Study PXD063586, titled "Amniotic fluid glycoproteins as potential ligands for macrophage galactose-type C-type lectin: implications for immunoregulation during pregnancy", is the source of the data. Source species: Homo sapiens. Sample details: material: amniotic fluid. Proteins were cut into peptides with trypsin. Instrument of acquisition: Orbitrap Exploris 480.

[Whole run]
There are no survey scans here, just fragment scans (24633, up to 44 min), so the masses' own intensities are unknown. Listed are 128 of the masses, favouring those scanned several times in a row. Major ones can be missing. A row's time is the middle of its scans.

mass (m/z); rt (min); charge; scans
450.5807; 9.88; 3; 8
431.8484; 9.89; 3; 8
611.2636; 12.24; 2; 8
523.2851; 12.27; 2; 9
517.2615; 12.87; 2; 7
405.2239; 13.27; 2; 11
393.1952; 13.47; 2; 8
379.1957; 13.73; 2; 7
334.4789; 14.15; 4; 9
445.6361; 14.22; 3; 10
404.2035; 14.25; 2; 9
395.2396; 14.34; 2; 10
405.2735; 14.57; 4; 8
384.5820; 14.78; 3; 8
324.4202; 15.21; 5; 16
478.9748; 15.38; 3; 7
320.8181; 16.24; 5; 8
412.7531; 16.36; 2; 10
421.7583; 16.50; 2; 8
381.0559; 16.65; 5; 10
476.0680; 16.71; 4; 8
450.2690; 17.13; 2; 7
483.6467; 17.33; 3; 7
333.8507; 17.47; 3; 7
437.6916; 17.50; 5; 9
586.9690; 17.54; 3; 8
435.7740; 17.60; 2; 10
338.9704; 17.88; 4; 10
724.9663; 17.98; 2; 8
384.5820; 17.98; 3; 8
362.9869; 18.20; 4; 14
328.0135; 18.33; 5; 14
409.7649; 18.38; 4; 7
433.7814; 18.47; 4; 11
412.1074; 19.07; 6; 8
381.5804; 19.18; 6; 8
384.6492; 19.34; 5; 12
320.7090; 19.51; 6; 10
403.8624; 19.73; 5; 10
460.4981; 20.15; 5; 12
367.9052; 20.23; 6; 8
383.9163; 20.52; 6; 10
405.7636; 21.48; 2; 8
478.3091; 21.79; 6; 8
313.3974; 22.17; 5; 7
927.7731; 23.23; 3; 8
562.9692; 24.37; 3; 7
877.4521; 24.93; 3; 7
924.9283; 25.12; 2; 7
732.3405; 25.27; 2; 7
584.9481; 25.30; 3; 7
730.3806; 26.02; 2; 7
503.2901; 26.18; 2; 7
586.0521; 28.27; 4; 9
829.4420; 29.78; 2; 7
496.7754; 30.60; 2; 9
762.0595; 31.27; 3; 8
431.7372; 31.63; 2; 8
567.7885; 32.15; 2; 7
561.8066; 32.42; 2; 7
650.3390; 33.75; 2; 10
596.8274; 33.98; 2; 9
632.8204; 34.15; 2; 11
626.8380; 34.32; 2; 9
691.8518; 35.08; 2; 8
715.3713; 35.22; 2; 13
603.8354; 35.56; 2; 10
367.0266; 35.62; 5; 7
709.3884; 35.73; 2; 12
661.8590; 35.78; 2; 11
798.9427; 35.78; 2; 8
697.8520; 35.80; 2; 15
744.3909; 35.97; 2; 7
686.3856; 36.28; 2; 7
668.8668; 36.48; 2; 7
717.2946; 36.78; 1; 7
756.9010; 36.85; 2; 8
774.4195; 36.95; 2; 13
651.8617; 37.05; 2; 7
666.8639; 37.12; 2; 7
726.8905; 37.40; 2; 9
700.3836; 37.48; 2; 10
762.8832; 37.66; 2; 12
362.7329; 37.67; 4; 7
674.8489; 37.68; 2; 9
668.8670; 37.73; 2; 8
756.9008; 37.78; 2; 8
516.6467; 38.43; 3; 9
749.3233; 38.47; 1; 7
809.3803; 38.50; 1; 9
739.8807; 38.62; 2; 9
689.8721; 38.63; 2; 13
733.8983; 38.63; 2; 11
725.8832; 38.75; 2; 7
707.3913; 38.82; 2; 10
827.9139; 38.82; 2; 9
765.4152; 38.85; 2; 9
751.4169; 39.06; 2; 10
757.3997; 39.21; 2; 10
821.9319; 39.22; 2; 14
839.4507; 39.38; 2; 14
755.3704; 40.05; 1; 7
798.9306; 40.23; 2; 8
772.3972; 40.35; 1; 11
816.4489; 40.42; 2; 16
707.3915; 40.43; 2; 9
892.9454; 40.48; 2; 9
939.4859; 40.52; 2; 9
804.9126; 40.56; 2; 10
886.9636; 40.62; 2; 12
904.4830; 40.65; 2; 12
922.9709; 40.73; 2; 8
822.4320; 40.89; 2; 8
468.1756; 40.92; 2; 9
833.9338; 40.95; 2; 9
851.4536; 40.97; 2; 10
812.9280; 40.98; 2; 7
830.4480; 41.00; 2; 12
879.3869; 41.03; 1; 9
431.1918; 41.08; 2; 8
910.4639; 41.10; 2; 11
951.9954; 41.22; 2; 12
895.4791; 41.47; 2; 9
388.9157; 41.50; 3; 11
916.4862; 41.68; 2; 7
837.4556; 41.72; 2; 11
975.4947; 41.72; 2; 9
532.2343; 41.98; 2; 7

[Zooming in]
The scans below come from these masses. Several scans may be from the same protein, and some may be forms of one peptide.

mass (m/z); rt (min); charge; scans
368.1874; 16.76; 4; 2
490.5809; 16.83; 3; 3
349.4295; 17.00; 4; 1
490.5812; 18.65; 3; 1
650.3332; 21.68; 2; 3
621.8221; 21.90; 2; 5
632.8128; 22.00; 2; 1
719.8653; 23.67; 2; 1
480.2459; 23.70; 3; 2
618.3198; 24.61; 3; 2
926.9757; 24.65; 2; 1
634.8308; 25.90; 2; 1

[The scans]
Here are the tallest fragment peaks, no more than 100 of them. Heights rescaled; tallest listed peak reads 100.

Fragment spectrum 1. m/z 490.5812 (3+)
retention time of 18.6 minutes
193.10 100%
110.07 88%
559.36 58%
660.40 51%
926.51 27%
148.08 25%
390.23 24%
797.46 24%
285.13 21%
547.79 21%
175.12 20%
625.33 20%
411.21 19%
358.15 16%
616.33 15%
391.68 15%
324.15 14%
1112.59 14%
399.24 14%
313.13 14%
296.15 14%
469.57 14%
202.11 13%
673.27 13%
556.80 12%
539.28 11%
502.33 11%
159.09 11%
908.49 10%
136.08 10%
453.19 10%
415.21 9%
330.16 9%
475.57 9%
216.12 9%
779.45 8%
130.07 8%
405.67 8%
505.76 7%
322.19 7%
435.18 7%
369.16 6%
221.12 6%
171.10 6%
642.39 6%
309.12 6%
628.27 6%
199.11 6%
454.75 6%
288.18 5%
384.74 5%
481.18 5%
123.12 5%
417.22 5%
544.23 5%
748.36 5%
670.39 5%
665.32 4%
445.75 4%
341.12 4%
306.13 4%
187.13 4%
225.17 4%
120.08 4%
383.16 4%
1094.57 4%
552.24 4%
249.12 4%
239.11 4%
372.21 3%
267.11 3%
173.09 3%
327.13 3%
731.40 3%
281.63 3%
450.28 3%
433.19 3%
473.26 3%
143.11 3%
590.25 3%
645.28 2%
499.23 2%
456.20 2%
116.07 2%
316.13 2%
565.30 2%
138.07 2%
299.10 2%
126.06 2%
Peak labels: a1 (193.10) | immonium H (110.07) | y5 (559.36) | y6 (660.40) | y8 (926.51) | y7-H2O++ (390.23) | y7 (797.46) | y9-H2O++ (547.79) | y1 (175.12) | y10++ (625.33) | b2 (358.15) | int. HW (324.15) | y9 (1112.59) | y7++ (399.24) | int. HW-CO (296.15) | b4 (673.27) | y9++ (556.80) | y4 (502.33) | immonium W (159.09) | y8-H2O (908.49) | immonium Y (136.08) | int. HWE (453.19) | a2 (330.16) | y7-H2O (779.45) | b5++ (405.67) | int. HWE-H2O (435.18) | y6-H2O (642.39) | y8-H2O++ (454.75) | y10+++ (417.22) | b3 (544.23) | y9-H2O (1094.57) | int. HT (239.11) | int. EH (267.11) | int. HWEH (590.25) | b6++ (456.20) | int. WE (316.13)
Proposed peptides: {"(cam)-YHWEHTGLTLR": "80%", "YH(cam)WEHTGLTLR": "5%"}
Positional isomers that this scan does not fully resolve.

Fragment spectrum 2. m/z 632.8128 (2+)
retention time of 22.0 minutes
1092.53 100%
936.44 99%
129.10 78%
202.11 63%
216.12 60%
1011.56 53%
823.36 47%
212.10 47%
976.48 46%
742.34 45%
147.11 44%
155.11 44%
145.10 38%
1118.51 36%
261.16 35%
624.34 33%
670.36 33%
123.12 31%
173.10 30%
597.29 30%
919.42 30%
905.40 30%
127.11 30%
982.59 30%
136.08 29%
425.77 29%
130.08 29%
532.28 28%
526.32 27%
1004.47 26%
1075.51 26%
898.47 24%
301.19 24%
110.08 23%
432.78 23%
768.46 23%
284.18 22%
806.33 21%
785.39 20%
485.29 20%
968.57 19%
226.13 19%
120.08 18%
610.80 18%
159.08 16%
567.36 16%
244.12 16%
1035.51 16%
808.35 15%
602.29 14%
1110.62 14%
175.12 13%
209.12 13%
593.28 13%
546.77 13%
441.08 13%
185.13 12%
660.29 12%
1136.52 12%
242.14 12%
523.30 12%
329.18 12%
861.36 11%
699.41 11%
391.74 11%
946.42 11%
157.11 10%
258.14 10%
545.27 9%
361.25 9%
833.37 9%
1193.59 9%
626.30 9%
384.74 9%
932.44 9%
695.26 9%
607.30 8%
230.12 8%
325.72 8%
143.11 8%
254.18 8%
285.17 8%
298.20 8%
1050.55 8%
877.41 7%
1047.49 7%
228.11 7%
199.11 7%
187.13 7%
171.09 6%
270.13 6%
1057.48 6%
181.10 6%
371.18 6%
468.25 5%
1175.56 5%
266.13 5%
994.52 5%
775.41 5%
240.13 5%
Peak labels: y9 (1092.53) | y7 (936.44) | y6 (823.36) | b3-H2O (212.10) | a9 (976.48) | b7 (742.34) | y1 (147.11) | a2 (145.10) | b10 (1118.51) | y2 (261.16) | y10++ (597.29) | y7-NH3 (919.42) | b8 (905.40) | immonium Y (136.08) | b9 (1004.47) | y9-NH3 (1075.51) | a4 (301.19) | y6-NH3 (806.33) | y8 (1035.51) | y9++ (546.77) | y5 (660.29) | b4 (329.18) | int. TGV (258.14) | y10 (1193.59) | a8 (877.41) | y10-H2O (1175.56) | int. TGV-H2O (240.13)
Proposed peptides: {"ATGVLYDYVNK and a sodium ion in place of a proton (+21.982 Da), position not fixed by the fragments": "90%"}

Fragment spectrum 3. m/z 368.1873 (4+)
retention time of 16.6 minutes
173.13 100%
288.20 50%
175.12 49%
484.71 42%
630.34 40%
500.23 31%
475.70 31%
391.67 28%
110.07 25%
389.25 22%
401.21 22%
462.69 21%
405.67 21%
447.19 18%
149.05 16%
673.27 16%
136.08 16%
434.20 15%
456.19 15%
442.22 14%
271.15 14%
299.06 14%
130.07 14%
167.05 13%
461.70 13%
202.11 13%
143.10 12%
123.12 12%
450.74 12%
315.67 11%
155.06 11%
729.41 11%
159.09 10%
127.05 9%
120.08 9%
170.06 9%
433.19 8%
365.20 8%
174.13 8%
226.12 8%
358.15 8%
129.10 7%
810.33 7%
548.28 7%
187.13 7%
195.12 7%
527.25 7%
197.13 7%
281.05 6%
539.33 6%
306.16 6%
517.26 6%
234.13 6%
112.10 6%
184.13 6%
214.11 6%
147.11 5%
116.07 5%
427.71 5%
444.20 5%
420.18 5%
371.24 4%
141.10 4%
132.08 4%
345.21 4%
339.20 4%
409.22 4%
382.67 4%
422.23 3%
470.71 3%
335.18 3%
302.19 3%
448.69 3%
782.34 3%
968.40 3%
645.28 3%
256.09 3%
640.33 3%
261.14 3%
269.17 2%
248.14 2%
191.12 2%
Peak labels: y2 (288.20) | y1 (175.12) | b7++ (484.71) | b7-H2O++ (475.70) | immonium H (110.07) | y3 (389.25) | b5++ (405.67) | b6-H2O++ (447.19) | b4 (673.27) | immonium Y (136.08) | b6++ (456.19) | immonium W (159.09) | b2 (358.15) | b5 (810.33) | y9-NH3++ (548.28) | y3-H2O (371.24) | int. HTGL (409.22) | a5 (782.34) | b7 (968.40) | a4 (645.28)
Proposed peptides: {"(cam)-YHWEHTGLTLR": "60%", "YH(cam)WEHTGLTLR": "15%"}
Positional isomers that this scan does not fully resolve.

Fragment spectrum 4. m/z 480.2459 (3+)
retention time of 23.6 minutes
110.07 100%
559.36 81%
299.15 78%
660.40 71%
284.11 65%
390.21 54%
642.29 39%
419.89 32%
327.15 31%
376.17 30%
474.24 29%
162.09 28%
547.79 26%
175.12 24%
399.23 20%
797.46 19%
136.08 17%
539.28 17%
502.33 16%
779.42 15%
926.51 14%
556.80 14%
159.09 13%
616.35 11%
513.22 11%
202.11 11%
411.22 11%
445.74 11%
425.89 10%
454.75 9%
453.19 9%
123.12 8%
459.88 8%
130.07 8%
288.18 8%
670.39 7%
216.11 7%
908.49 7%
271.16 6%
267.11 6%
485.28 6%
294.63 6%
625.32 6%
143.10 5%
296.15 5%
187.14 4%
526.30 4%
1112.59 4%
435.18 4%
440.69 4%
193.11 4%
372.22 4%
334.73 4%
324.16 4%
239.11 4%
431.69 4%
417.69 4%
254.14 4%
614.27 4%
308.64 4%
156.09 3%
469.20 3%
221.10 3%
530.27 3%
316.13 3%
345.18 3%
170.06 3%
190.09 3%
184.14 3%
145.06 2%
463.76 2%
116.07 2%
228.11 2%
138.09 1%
Peak labels: immonium H (110.07) | y5 (559.36) | a2 (299.15) | y6 (660.40) | b2 (327.15) | p-H2O+++ (474.24) | a1 (162.09) | y9-H2O++ (547.79) | y1 (175.12) | y7++ (399.23) | y7 (797.46) | y4 (502.33) | y8 (926.51) | y9++ (556.80) | immonium W (159.09) | b3 (513.22) | y8-H2O++ (454.75) | int. HWE (453.19) | y8-H2O (908.49) | int. EH (267.11) | y10++ (625.32) | y9 (1112.59) | int. HWE-H2O (435.18) | b6++ (440.69) | y3-NH3 (372.22) | int. HT (239.11) | b6-H2O++ (431.69) | b7++ (469.20) | int. HT-H2O (221.10) | int. WE (316.13) | b1 (190.09) | y8++ (463.76)
Proposed peptides: {"(+26)-YHWEHTGLTLR": "85%"}

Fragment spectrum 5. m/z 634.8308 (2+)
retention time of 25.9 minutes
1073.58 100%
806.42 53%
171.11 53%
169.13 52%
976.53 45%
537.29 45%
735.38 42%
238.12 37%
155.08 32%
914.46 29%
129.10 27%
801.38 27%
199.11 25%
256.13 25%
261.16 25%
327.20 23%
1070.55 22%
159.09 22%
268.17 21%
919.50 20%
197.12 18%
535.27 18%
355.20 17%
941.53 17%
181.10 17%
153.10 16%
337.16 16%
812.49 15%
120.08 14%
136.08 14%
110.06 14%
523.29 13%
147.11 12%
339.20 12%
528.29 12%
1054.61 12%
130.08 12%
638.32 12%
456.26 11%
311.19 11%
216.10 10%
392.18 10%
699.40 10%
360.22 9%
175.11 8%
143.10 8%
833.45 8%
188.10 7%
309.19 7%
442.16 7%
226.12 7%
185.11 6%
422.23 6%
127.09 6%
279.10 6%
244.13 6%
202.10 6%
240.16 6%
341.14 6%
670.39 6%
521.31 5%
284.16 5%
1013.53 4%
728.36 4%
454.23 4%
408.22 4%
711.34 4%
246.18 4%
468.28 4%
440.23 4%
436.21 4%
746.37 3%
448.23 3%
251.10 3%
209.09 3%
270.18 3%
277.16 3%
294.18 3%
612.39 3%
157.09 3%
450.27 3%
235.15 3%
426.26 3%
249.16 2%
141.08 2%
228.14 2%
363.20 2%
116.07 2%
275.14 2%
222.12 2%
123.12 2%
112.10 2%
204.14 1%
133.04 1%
Against scan 2, the neutral mass is about 4.04 Da heavier. Shared peaks include scan 2's y1 and y2. Moved by the same mass: scan 2's b7 to 746.37.
Peak labels: a2 (171.11) | b3-H2O (238.12) | y7 (914.46) | y6 (801.38) | b2 (199.11) | b3 (256.13) | y2 (261.16) | a4 (327.20) | y9 (1070.55) | b4 (355.20) | b2-H2O (181.10) | immonium Y (136.08) | y4 (523.29) | y1 (147.11) | y5 (638.32) | int. LYD (392.18) | y3 (360.22) | int. YDY (442.16) | y2-NH3 (244.13) | y8 (1013.53) | b7-H2O (728.36) | b5 (468.28) | b7 (746.37) | int. GVL (270.18) | b5-H2O (450.27) | a3 (228.14)
Proposed peptides: {"(+26)-ATGVLYDYVNK": "80%"}

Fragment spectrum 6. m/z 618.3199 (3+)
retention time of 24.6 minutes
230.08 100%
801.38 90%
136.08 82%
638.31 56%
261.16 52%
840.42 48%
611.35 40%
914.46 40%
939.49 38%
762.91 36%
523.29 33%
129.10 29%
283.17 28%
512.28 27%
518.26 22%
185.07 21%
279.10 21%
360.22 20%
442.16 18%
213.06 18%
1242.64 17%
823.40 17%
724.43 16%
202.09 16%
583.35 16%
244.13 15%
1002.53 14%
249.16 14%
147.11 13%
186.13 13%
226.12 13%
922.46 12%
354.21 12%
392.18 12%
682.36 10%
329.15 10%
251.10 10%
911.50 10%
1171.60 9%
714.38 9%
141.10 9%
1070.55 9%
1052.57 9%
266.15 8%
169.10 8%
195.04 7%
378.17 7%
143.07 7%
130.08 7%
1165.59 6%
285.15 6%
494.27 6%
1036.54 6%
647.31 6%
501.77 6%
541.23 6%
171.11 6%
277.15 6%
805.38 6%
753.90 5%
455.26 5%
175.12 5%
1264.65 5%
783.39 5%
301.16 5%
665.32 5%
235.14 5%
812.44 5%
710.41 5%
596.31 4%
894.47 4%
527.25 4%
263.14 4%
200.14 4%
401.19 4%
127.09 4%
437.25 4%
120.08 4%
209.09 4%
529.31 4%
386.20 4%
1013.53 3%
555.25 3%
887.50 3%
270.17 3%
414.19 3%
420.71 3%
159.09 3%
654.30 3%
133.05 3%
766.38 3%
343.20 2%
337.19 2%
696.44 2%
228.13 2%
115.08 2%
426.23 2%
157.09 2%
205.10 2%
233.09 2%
Peak labels: b2 (230.08) | y6 (801.38) | immonium Y (136.08) | y5 (638.31) | y2 (261.16) | b8 (840.42) | int. PK(cam)ATGV (611.35) | y7 (914.46) | b9 (939.49) | y13++ (762.91) | y4 (523.29) | y1-H2O (129.10) | int. PK(cam) (283.17) | int. PK(cam)ATG (512.28) | int. YD (279.10) | y3 (360.22) | int. YDY (442.16) | y11 (1242.64) | b8-NH3 (823.40) | b9-NH3 (922.46) | int. PK(cam)A (354.21) | int. LYD (392.18) | b6 (682.36) | b3 (329.15) | int. YD-CO (251.10) | a9 (911.50) | y10 (1171.60) | y12++ (714.38) | y9 (1070.55) | b10 (1052.57) | int. DYV (378.17) | int. YDYV (541.23) | y13-H2O++ (753.90) | int. PK(cam)AT (455.26) | b7 (783.39) | b6-NH3 (665.32) | int. YV-CO (235.14) | y14++ (812.44) | int. YV (263.14) | y6++ (401.19) | y8 (1013.53) | int. LYDY (555.25) | b8++ (420.71) | b7-NH3 (766.38) | y3-NH3 (343.20)
Proposed peptides: {"DNVPK(cam)ATGVLYDYVNK": "90%"}

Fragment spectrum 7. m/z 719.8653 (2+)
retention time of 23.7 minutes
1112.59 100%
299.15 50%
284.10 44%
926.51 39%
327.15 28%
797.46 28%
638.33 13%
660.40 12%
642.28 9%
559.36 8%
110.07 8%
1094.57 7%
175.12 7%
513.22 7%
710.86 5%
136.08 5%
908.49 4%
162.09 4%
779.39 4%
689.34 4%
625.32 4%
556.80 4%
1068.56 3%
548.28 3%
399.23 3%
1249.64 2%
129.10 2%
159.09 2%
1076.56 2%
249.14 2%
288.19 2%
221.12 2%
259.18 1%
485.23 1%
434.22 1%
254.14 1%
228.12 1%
The same neutral mass as scan 4, at another charge and at about the same time. Recurring here: that scan's y5, y6, y7, y7++, y8, y9, y9++ and y10++.
Peak labels: y9 (1112.59) | a2 (299.15) | y8 (926.51) | b2 (327.15) | y7 (797.46) | y6 (660.40) | y5 (559.36) | immonium H (110.07) | y9-H2O (1094.57) | y1 (175.12) | b3 (513.22) | p-H2O++ (710.86) | y8-H2O (908.49) | a1 (162.09) | y10++ (625.32) | y9++ (556.80) | y9-NH3++ (548.28) | y7++ (399.23) | y10 (1249.64) | immonium W (159.09) | a3 (485.23)
Proposed peptides: {"(+26)-YHWEHTGLTLR": "85%"}

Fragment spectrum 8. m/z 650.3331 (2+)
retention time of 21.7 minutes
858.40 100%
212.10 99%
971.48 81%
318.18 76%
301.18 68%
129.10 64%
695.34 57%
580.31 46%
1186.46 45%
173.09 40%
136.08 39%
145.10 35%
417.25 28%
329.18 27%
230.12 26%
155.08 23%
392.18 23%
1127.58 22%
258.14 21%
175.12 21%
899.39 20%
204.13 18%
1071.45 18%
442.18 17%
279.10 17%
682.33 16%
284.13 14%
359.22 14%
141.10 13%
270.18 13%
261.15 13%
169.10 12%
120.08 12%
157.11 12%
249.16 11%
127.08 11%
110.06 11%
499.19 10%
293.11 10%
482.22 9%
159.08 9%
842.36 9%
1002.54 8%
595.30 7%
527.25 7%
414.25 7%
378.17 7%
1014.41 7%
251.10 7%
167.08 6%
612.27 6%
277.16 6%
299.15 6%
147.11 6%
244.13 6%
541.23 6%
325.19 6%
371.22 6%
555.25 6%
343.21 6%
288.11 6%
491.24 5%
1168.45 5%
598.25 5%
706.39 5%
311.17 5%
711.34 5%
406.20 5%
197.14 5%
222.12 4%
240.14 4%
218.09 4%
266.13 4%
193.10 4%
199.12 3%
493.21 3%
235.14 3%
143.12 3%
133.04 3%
Peak labels: none
Proposed peptides: unassigned

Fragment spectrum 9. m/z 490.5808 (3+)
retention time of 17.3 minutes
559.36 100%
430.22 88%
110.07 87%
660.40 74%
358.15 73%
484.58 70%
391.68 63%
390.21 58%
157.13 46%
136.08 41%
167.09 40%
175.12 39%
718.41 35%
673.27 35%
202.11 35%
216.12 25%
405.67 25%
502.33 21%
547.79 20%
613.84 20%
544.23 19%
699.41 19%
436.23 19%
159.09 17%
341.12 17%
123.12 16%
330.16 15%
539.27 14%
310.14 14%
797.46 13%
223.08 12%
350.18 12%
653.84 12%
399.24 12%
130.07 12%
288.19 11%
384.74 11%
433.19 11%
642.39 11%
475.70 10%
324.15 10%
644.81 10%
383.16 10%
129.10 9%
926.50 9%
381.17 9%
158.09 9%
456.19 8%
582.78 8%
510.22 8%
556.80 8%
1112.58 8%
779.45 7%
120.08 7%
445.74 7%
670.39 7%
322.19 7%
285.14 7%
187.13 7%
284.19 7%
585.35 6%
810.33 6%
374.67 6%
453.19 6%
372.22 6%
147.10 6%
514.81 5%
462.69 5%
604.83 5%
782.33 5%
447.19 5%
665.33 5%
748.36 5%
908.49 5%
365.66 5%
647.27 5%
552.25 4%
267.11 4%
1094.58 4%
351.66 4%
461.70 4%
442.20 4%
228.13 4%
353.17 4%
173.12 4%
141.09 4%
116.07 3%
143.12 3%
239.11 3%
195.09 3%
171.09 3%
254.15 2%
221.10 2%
Relative to scan 7, this peptide measures about 31.00 Da heavier. Shared peaks include that scan's y1, y5, y6, y7, y7++, y8, y9 and y9++. Shifted by that mass: that scan's b2 to 358.15, b3 to 544.23.
Peak labels: y5 (559.36) | immonium H (110.07) | y6 (660.40) | b2 (358.15) | p-H2O+++ (484.58) | immonium Y (136.08) | y1 (175.12) | b4 (673.27) | b5++ (405.67) | y4 (502.33) | y9-H2O++ (547.79) | b3 (544.23) | y10+++ (436.23) | a2 (330.16) | y7 (797.46) | y10++ (653.84) | y7++ (399.24) | y6-H2O (642.39) | b7-H2O++ (475.70) | y8 (926.50) | int. H(cam)W (381.17) | y1-NH3 (158.09) | b6++ (456.19) | y9++ (556.80) | y9 (1112.58) | y7-H2O (779.45) | b5 (810.33) | int. WEH (453.19) | y3-NH3 (372.22) | a5 (782.33) | b6-H2O++ (447.19) | y8-H2O (908.49) | int. H(cam)WEH (647.27) | int. EH (267.11) | y9-H2O (1094.58) | int. H(cam)W-CO (353.17) | int. HT (239.11) | int. HT-H2O (221.10)
Proposed peptides: {"YH(cam)WEHTGLTLR": "85%", "(cam)-YHWEHTGLTLR": "5%"}
Positional isomers that this scan does not fully resolve.

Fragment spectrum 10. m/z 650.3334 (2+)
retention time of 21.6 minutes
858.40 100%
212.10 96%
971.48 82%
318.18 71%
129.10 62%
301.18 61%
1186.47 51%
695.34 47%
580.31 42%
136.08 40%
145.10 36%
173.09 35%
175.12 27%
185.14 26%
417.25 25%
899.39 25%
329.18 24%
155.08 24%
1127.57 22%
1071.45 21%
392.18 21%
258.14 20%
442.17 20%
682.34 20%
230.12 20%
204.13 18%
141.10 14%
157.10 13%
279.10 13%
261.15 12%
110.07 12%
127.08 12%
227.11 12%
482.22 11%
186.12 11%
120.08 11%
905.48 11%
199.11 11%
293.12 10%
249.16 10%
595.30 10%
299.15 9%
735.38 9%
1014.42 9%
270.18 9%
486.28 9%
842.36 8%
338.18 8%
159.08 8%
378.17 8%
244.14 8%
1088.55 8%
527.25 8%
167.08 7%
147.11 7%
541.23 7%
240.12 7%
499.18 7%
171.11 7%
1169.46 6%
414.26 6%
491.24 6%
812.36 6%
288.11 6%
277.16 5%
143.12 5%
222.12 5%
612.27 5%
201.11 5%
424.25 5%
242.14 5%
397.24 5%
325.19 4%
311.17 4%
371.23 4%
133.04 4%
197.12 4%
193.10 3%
Peak labels: none
Proposed peptides: no confident match

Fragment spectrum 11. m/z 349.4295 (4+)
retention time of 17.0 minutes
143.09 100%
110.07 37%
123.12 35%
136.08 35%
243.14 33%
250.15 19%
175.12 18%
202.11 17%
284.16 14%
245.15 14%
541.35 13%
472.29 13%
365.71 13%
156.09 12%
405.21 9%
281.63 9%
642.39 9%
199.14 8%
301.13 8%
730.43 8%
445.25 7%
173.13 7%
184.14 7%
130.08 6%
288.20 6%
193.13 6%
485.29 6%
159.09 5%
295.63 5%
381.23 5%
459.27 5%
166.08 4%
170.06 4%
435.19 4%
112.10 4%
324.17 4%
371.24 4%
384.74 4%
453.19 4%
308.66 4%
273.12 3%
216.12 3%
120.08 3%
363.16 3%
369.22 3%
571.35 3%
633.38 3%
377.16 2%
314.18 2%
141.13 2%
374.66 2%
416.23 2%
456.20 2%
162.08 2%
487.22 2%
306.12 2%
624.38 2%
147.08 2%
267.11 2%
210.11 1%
Peak labels: immonium H (110.07) | immonium Y (136.08) | y1 (175.12) | y5 (541.35) | y6 (642.39) | b2 (301.13) | y2 (288.20) | y7-H2O++ (381.23) | y3 (371.24) | int. HWE (453.19) | b5++ (377.16) | b7++ (456.20) | y6-H2O (624.38)
Proposed peptides: {"YHWEHTGLT(-h2o)LR": "90%"}

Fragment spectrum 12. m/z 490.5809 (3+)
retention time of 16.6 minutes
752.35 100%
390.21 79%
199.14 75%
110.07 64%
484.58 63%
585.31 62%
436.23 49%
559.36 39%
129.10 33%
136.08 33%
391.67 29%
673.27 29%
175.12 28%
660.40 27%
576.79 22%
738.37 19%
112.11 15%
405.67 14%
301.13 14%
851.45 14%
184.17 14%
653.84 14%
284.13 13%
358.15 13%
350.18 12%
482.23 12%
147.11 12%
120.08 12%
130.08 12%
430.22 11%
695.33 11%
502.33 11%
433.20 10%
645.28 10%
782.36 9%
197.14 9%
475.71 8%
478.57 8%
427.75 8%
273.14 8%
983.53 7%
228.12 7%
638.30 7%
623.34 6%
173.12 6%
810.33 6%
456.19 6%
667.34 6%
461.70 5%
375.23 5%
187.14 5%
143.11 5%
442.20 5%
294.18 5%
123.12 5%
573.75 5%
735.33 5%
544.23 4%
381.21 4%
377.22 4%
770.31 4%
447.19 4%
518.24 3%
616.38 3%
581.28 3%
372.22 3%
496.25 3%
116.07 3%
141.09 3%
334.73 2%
The same precursor as scan 9. A modification may sit on another residue here, which would move the fragments between the two sites. Recurring here: that scan's b5++, b6++, y1, y4, y5, y6, y10++ and y10+++.
Peak labels: immonium H (110.07) | p-H2O+++ (484.58) | y9++ (585.31) | y10+++ (436.23) | y5 (559.36) | immonium Y (136.08) | y1 (175.12) | y6 (660.40) | y9-NH3++ (576.79) | b5++ (405.67) | b2 (301.13) | y10++ (653.84) | y4 (502.33) | y7++ (427.75) | a2 (273.14) | y8 (983.53) | b5 (810.33) | b6++ (456.19) | b6-H2O++ (447.19) | y3-NH3 (372.22)
Proposed peptides: {"YHWEH(cam)TGLTLR": "60%", "YHWE(cam)HTGLTLR": "15%"}
Positional isomers that this scan does not fully resolve.

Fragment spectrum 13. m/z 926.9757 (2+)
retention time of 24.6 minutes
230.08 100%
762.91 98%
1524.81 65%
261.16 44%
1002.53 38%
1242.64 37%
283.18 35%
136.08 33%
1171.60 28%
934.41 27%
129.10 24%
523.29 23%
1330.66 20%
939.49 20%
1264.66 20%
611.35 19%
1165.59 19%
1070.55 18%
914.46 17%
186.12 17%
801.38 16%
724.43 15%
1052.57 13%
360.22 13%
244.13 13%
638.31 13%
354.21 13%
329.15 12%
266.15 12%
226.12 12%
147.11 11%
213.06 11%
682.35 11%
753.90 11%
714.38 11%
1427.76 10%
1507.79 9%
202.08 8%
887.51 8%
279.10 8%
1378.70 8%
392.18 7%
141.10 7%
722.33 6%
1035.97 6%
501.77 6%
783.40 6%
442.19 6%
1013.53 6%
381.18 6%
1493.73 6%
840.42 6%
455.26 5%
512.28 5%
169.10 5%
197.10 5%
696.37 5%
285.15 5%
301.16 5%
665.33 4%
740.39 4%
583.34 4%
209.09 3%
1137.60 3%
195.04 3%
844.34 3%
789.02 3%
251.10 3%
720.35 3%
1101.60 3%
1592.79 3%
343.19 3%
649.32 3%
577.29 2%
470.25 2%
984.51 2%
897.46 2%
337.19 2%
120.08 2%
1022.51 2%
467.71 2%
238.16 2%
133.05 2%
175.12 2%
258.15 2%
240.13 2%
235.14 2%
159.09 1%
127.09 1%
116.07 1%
Same neutral mass as scan 6, in a different charge state and at about the same time. Recurring here: scan 6's y6, y7, y8, y9, y10, y11, y12++ and y13++.
Peak labels: b2 (230.08) | y13++ (762.91) | y13 (1524.81) | y2 (261.16) | y11 (1242.64) | int. PK(cam) (283.18) | immonium Y (136.08) | y10 (1171.60) | y1-H2O (129.10) | y4 (523.29) | b12 (1330.66) | b9 (939.49) | int. PK(cam)ATGV (611.35) | y9 (1070.55) | y7 (914.46) | y6 (801.38) | b10 (1052.57) | y3 (360.22) | y2-NH3 (244.13) | y5 (638.31) | int. PK(cam)A (354.21) | y1 (147.11) | b6 (682.35) | y13-H2O++ (753.90) | y12++ (714.38) | y12 (1427.76) | y13-NH3 (1507.79) | a2 (202.08) | int. YD (279.10) | int. LYD (392.18) | b7 (783.40) | y8 (1013.53) | b13 (1493.73) | b8 (840.42) | int. PK(cam)AT (455.26) | int. PK(cam)ATG (512.28) | b6-NH3 (665.33) | int. YD-CO (251.10) | b14 (1592.79) | b9++ (470.25)
Proposed peptides: {"DNVPK(cam)ATGVLYDYVNK": "90%"}

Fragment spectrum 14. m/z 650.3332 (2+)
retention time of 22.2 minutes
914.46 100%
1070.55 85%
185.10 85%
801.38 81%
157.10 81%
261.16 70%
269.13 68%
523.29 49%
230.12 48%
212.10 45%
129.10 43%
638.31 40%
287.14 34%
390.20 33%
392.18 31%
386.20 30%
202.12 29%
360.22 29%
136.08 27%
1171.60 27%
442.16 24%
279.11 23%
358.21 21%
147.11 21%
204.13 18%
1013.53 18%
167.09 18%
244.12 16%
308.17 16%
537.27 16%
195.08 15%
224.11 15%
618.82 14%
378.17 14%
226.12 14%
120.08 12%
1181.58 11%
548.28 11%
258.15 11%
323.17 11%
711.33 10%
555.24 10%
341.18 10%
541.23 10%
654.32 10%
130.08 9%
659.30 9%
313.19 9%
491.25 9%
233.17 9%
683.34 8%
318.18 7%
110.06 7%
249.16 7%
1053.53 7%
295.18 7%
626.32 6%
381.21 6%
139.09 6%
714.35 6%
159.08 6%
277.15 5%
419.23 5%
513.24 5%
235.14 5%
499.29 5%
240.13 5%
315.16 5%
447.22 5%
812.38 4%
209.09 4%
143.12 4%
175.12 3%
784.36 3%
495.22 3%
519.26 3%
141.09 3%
Relative to scan 2, the neutral mass is about 35.04 Da heavier. Recurring here: scan 2's y1 and y2. Moved by the same mass: that scan's y8 to 1070.55 (y9 here).
Peak labels: y7 (914.46) | y9 (1070.55) | y6 (801.38) | int. GV (157.10) | y2 (261.16) | b3-H2O (269.13) | y4 (523.29) | b2 (230.12) | b2-H2O (212.10) | y1-H2O (129.10) | y5 (638.31) | b3 (287.14) | int. LYD (392.18) | b4 (386.20) | a2 (202.12) | y3 (360.22) | immonium Y (136.08) | y10 (1171.60) | int. YDY (442.16) | a4 (358.21) | y1 (147.11) | y8 (1013.53) | int. DYV (378.17) | int. TGV (258.15) | int. LYDY (555.24) | int. YDYV (541.23) | int. VLYD (491.25) | int. LY-CO (249.16) | y9-NH3 (1053.53) | int. TG (159.08) | int. LY (277.15) | b5 (499.29) | int. TGV-H2O (240.13) | y6-NH3 (784.36)
Proposed peptides: {"(cam)-ATGVLYDYVNK": "85%"}

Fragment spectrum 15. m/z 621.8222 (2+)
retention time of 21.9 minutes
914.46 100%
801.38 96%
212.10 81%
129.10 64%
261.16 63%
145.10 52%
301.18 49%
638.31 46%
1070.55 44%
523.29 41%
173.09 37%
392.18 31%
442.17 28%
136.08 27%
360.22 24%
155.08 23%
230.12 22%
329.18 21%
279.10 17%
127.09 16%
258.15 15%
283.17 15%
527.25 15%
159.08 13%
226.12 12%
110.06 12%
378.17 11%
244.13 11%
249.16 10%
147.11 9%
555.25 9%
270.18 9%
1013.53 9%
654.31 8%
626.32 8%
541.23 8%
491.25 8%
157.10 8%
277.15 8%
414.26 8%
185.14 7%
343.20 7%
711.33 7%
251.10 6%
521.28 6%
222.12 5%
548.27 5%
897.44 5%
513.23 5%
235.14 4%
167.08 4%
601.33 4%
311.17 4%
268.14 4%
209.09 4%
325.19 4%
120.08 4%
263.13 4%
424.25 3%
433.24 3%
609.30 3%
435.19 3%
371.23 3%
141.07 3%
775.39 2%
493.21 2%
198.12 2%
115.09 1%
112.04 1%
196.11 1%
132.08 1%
Against scan 14, the neutral mass is about 57.02 Da lighter. Shared peaks include that scan's y2, y3, y4, y5, y6, y7, y8 and y9. Shifted by that mass: scan 14's b2 to 173.09, b4 to 329.18.
Peak labels: y7 (914.46) | y6 (801.38) | b3-H2O (212.10) | y1-H2O (129.10) | y2 (261.16) | a2 (145.10) | a4 (301.18) | y5 (638.31) | y9 (1070.55) | y4 (523.29) | b2 (173.09) | y6-H2O++ (392.18) | immonium Y (136.08) | y3 (360.22) | b2-H2O (155.08) | b4 (329.18) | int. YD (279.10) | int. TGV (258.15) | int. DYV (378.17) | y2-NH3 (244.13) | int. LY-CO (249.16) | y1 (147.11) | int. LYDY (555.25) | int. GVL (270.18) | y8 (1013.53) | int. YDYV (541.23) | int. VLYD (491.25) | int. GV (157.10) | int. LY (277.15) | int. YD-CO (251.10) | y7-NH3 (897.44) | b4-H2O (311.17) | b5-H2O (424.25) | int. GVLY (433.24) | int. TGVL (371.23)
Proposed peptides: {"ATGVLYDYVNK": "99%"}

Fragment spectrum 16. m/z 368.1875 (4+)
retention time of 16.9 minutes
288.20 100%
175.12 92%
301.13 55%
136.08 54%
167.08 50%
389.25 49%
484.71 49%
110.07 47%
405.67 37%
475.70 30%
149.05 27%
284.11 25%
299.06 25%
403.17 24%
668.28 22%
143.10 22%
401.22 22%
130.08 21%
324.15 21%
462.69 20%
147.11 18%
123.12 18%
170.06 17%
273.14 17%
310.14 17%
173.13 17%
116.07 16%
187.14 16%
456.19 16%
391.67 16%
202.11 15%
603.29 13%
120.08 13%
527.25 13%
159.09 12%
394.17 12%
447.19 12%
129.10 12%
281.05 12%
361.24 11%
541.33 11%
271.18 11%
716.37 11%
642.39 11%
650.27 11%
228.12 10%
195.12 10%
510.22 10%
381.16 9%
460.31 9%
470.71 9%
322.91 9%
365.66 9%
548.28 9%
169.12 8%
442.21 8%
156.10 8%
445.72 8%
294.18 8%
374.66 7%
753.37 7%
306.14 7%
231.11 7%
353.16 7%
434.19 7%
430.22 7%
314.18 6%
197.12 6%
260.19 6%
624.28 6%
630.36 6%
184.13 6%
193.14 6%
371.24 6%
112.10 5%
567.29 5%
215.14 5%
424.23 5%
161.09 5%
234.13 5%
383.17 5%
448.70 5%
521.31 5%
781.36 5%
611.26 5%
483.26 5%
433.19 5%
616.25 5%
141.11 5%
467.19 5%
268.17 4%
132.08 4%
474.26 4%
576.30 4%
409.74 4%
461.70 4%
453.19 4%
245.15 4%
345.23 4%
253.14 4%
The same neutral mass as scan 9, in a different charge state and at about the same time. A modification may sit on another residue here, which would move the fragments between the two sites. The peaks in common include that scan's b5++, b6++ and y1.
Peak labels: y2 (288.20) | y1 (175.12) | b2 (301.13) | immonium Y (136.08) | y3 (389.25) | b7++ (484.71) | immonium H (110.07) | b5++ (405.67) | b7-H2O++ (475.70) | a2 (273.14) | b6++ (456.19) | b6-H2O++ (447.19) | y2-NH3 (271.18) | y6-H2O (642.39) | y3-H2O (371.24) | int. LT (215.14) | int. WEH(cam)T (611.26) | y8-H2O++ (483.26) | b4 (616.25) | y9-H2O++ (576.30) | int. HWE (453.19)
Proposed peptides: {"YHWEH(cam)TGLTLR": "70%"}

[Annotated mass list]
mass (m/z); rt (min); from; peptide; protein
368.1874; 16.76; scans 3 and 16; YHWEH(cam)TGLTLR (uncertain); APOB, if the peptide is right
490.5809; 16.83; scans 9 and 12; YH(cam)WEHTGLTLR (site uncertain); APOB
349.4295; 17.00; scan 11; YHWEHTGLT(-h2o)LR; APOB
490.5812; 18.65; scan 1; (cam)-YHWEHTGLTLR (site uncertain); APOB
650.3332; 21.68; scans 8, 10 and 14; (cam)-ATGVLYDYVNK; APOB
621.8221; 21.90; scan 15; ATGVLYDYVNK; APOB
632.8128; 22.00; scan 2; ATGVLYDYVNK and a sodium ion in place of a proton (+21.982 Da), position not fixed by the fragments; APOB
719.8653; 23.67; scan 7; (+26)-YHWEHTGLTLR; APOB
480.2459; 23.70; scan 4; (+26)-YHWEHTGLTLR; APOB
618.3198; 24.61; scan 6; DNVPK(cam)ATGVLYDYVNK; APOB
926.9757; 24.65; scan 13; DNVPK(cam)ATGVLYDYVNK; APOB
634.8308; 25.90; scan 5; (+26)-ATGVLYDYVNK (uncertain); APOB, if the peptide is right

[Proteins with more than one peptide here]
- Scans 1, 2, 4, 6, 7, 9, 11, 13, 14 and 15: 3 peptides of Apolipoprotein B-100 (APOB, P04114). These scans cover residues 4072-4098 of its 4563 residues. Scans 3, 5, 12 and 16 may belong here too.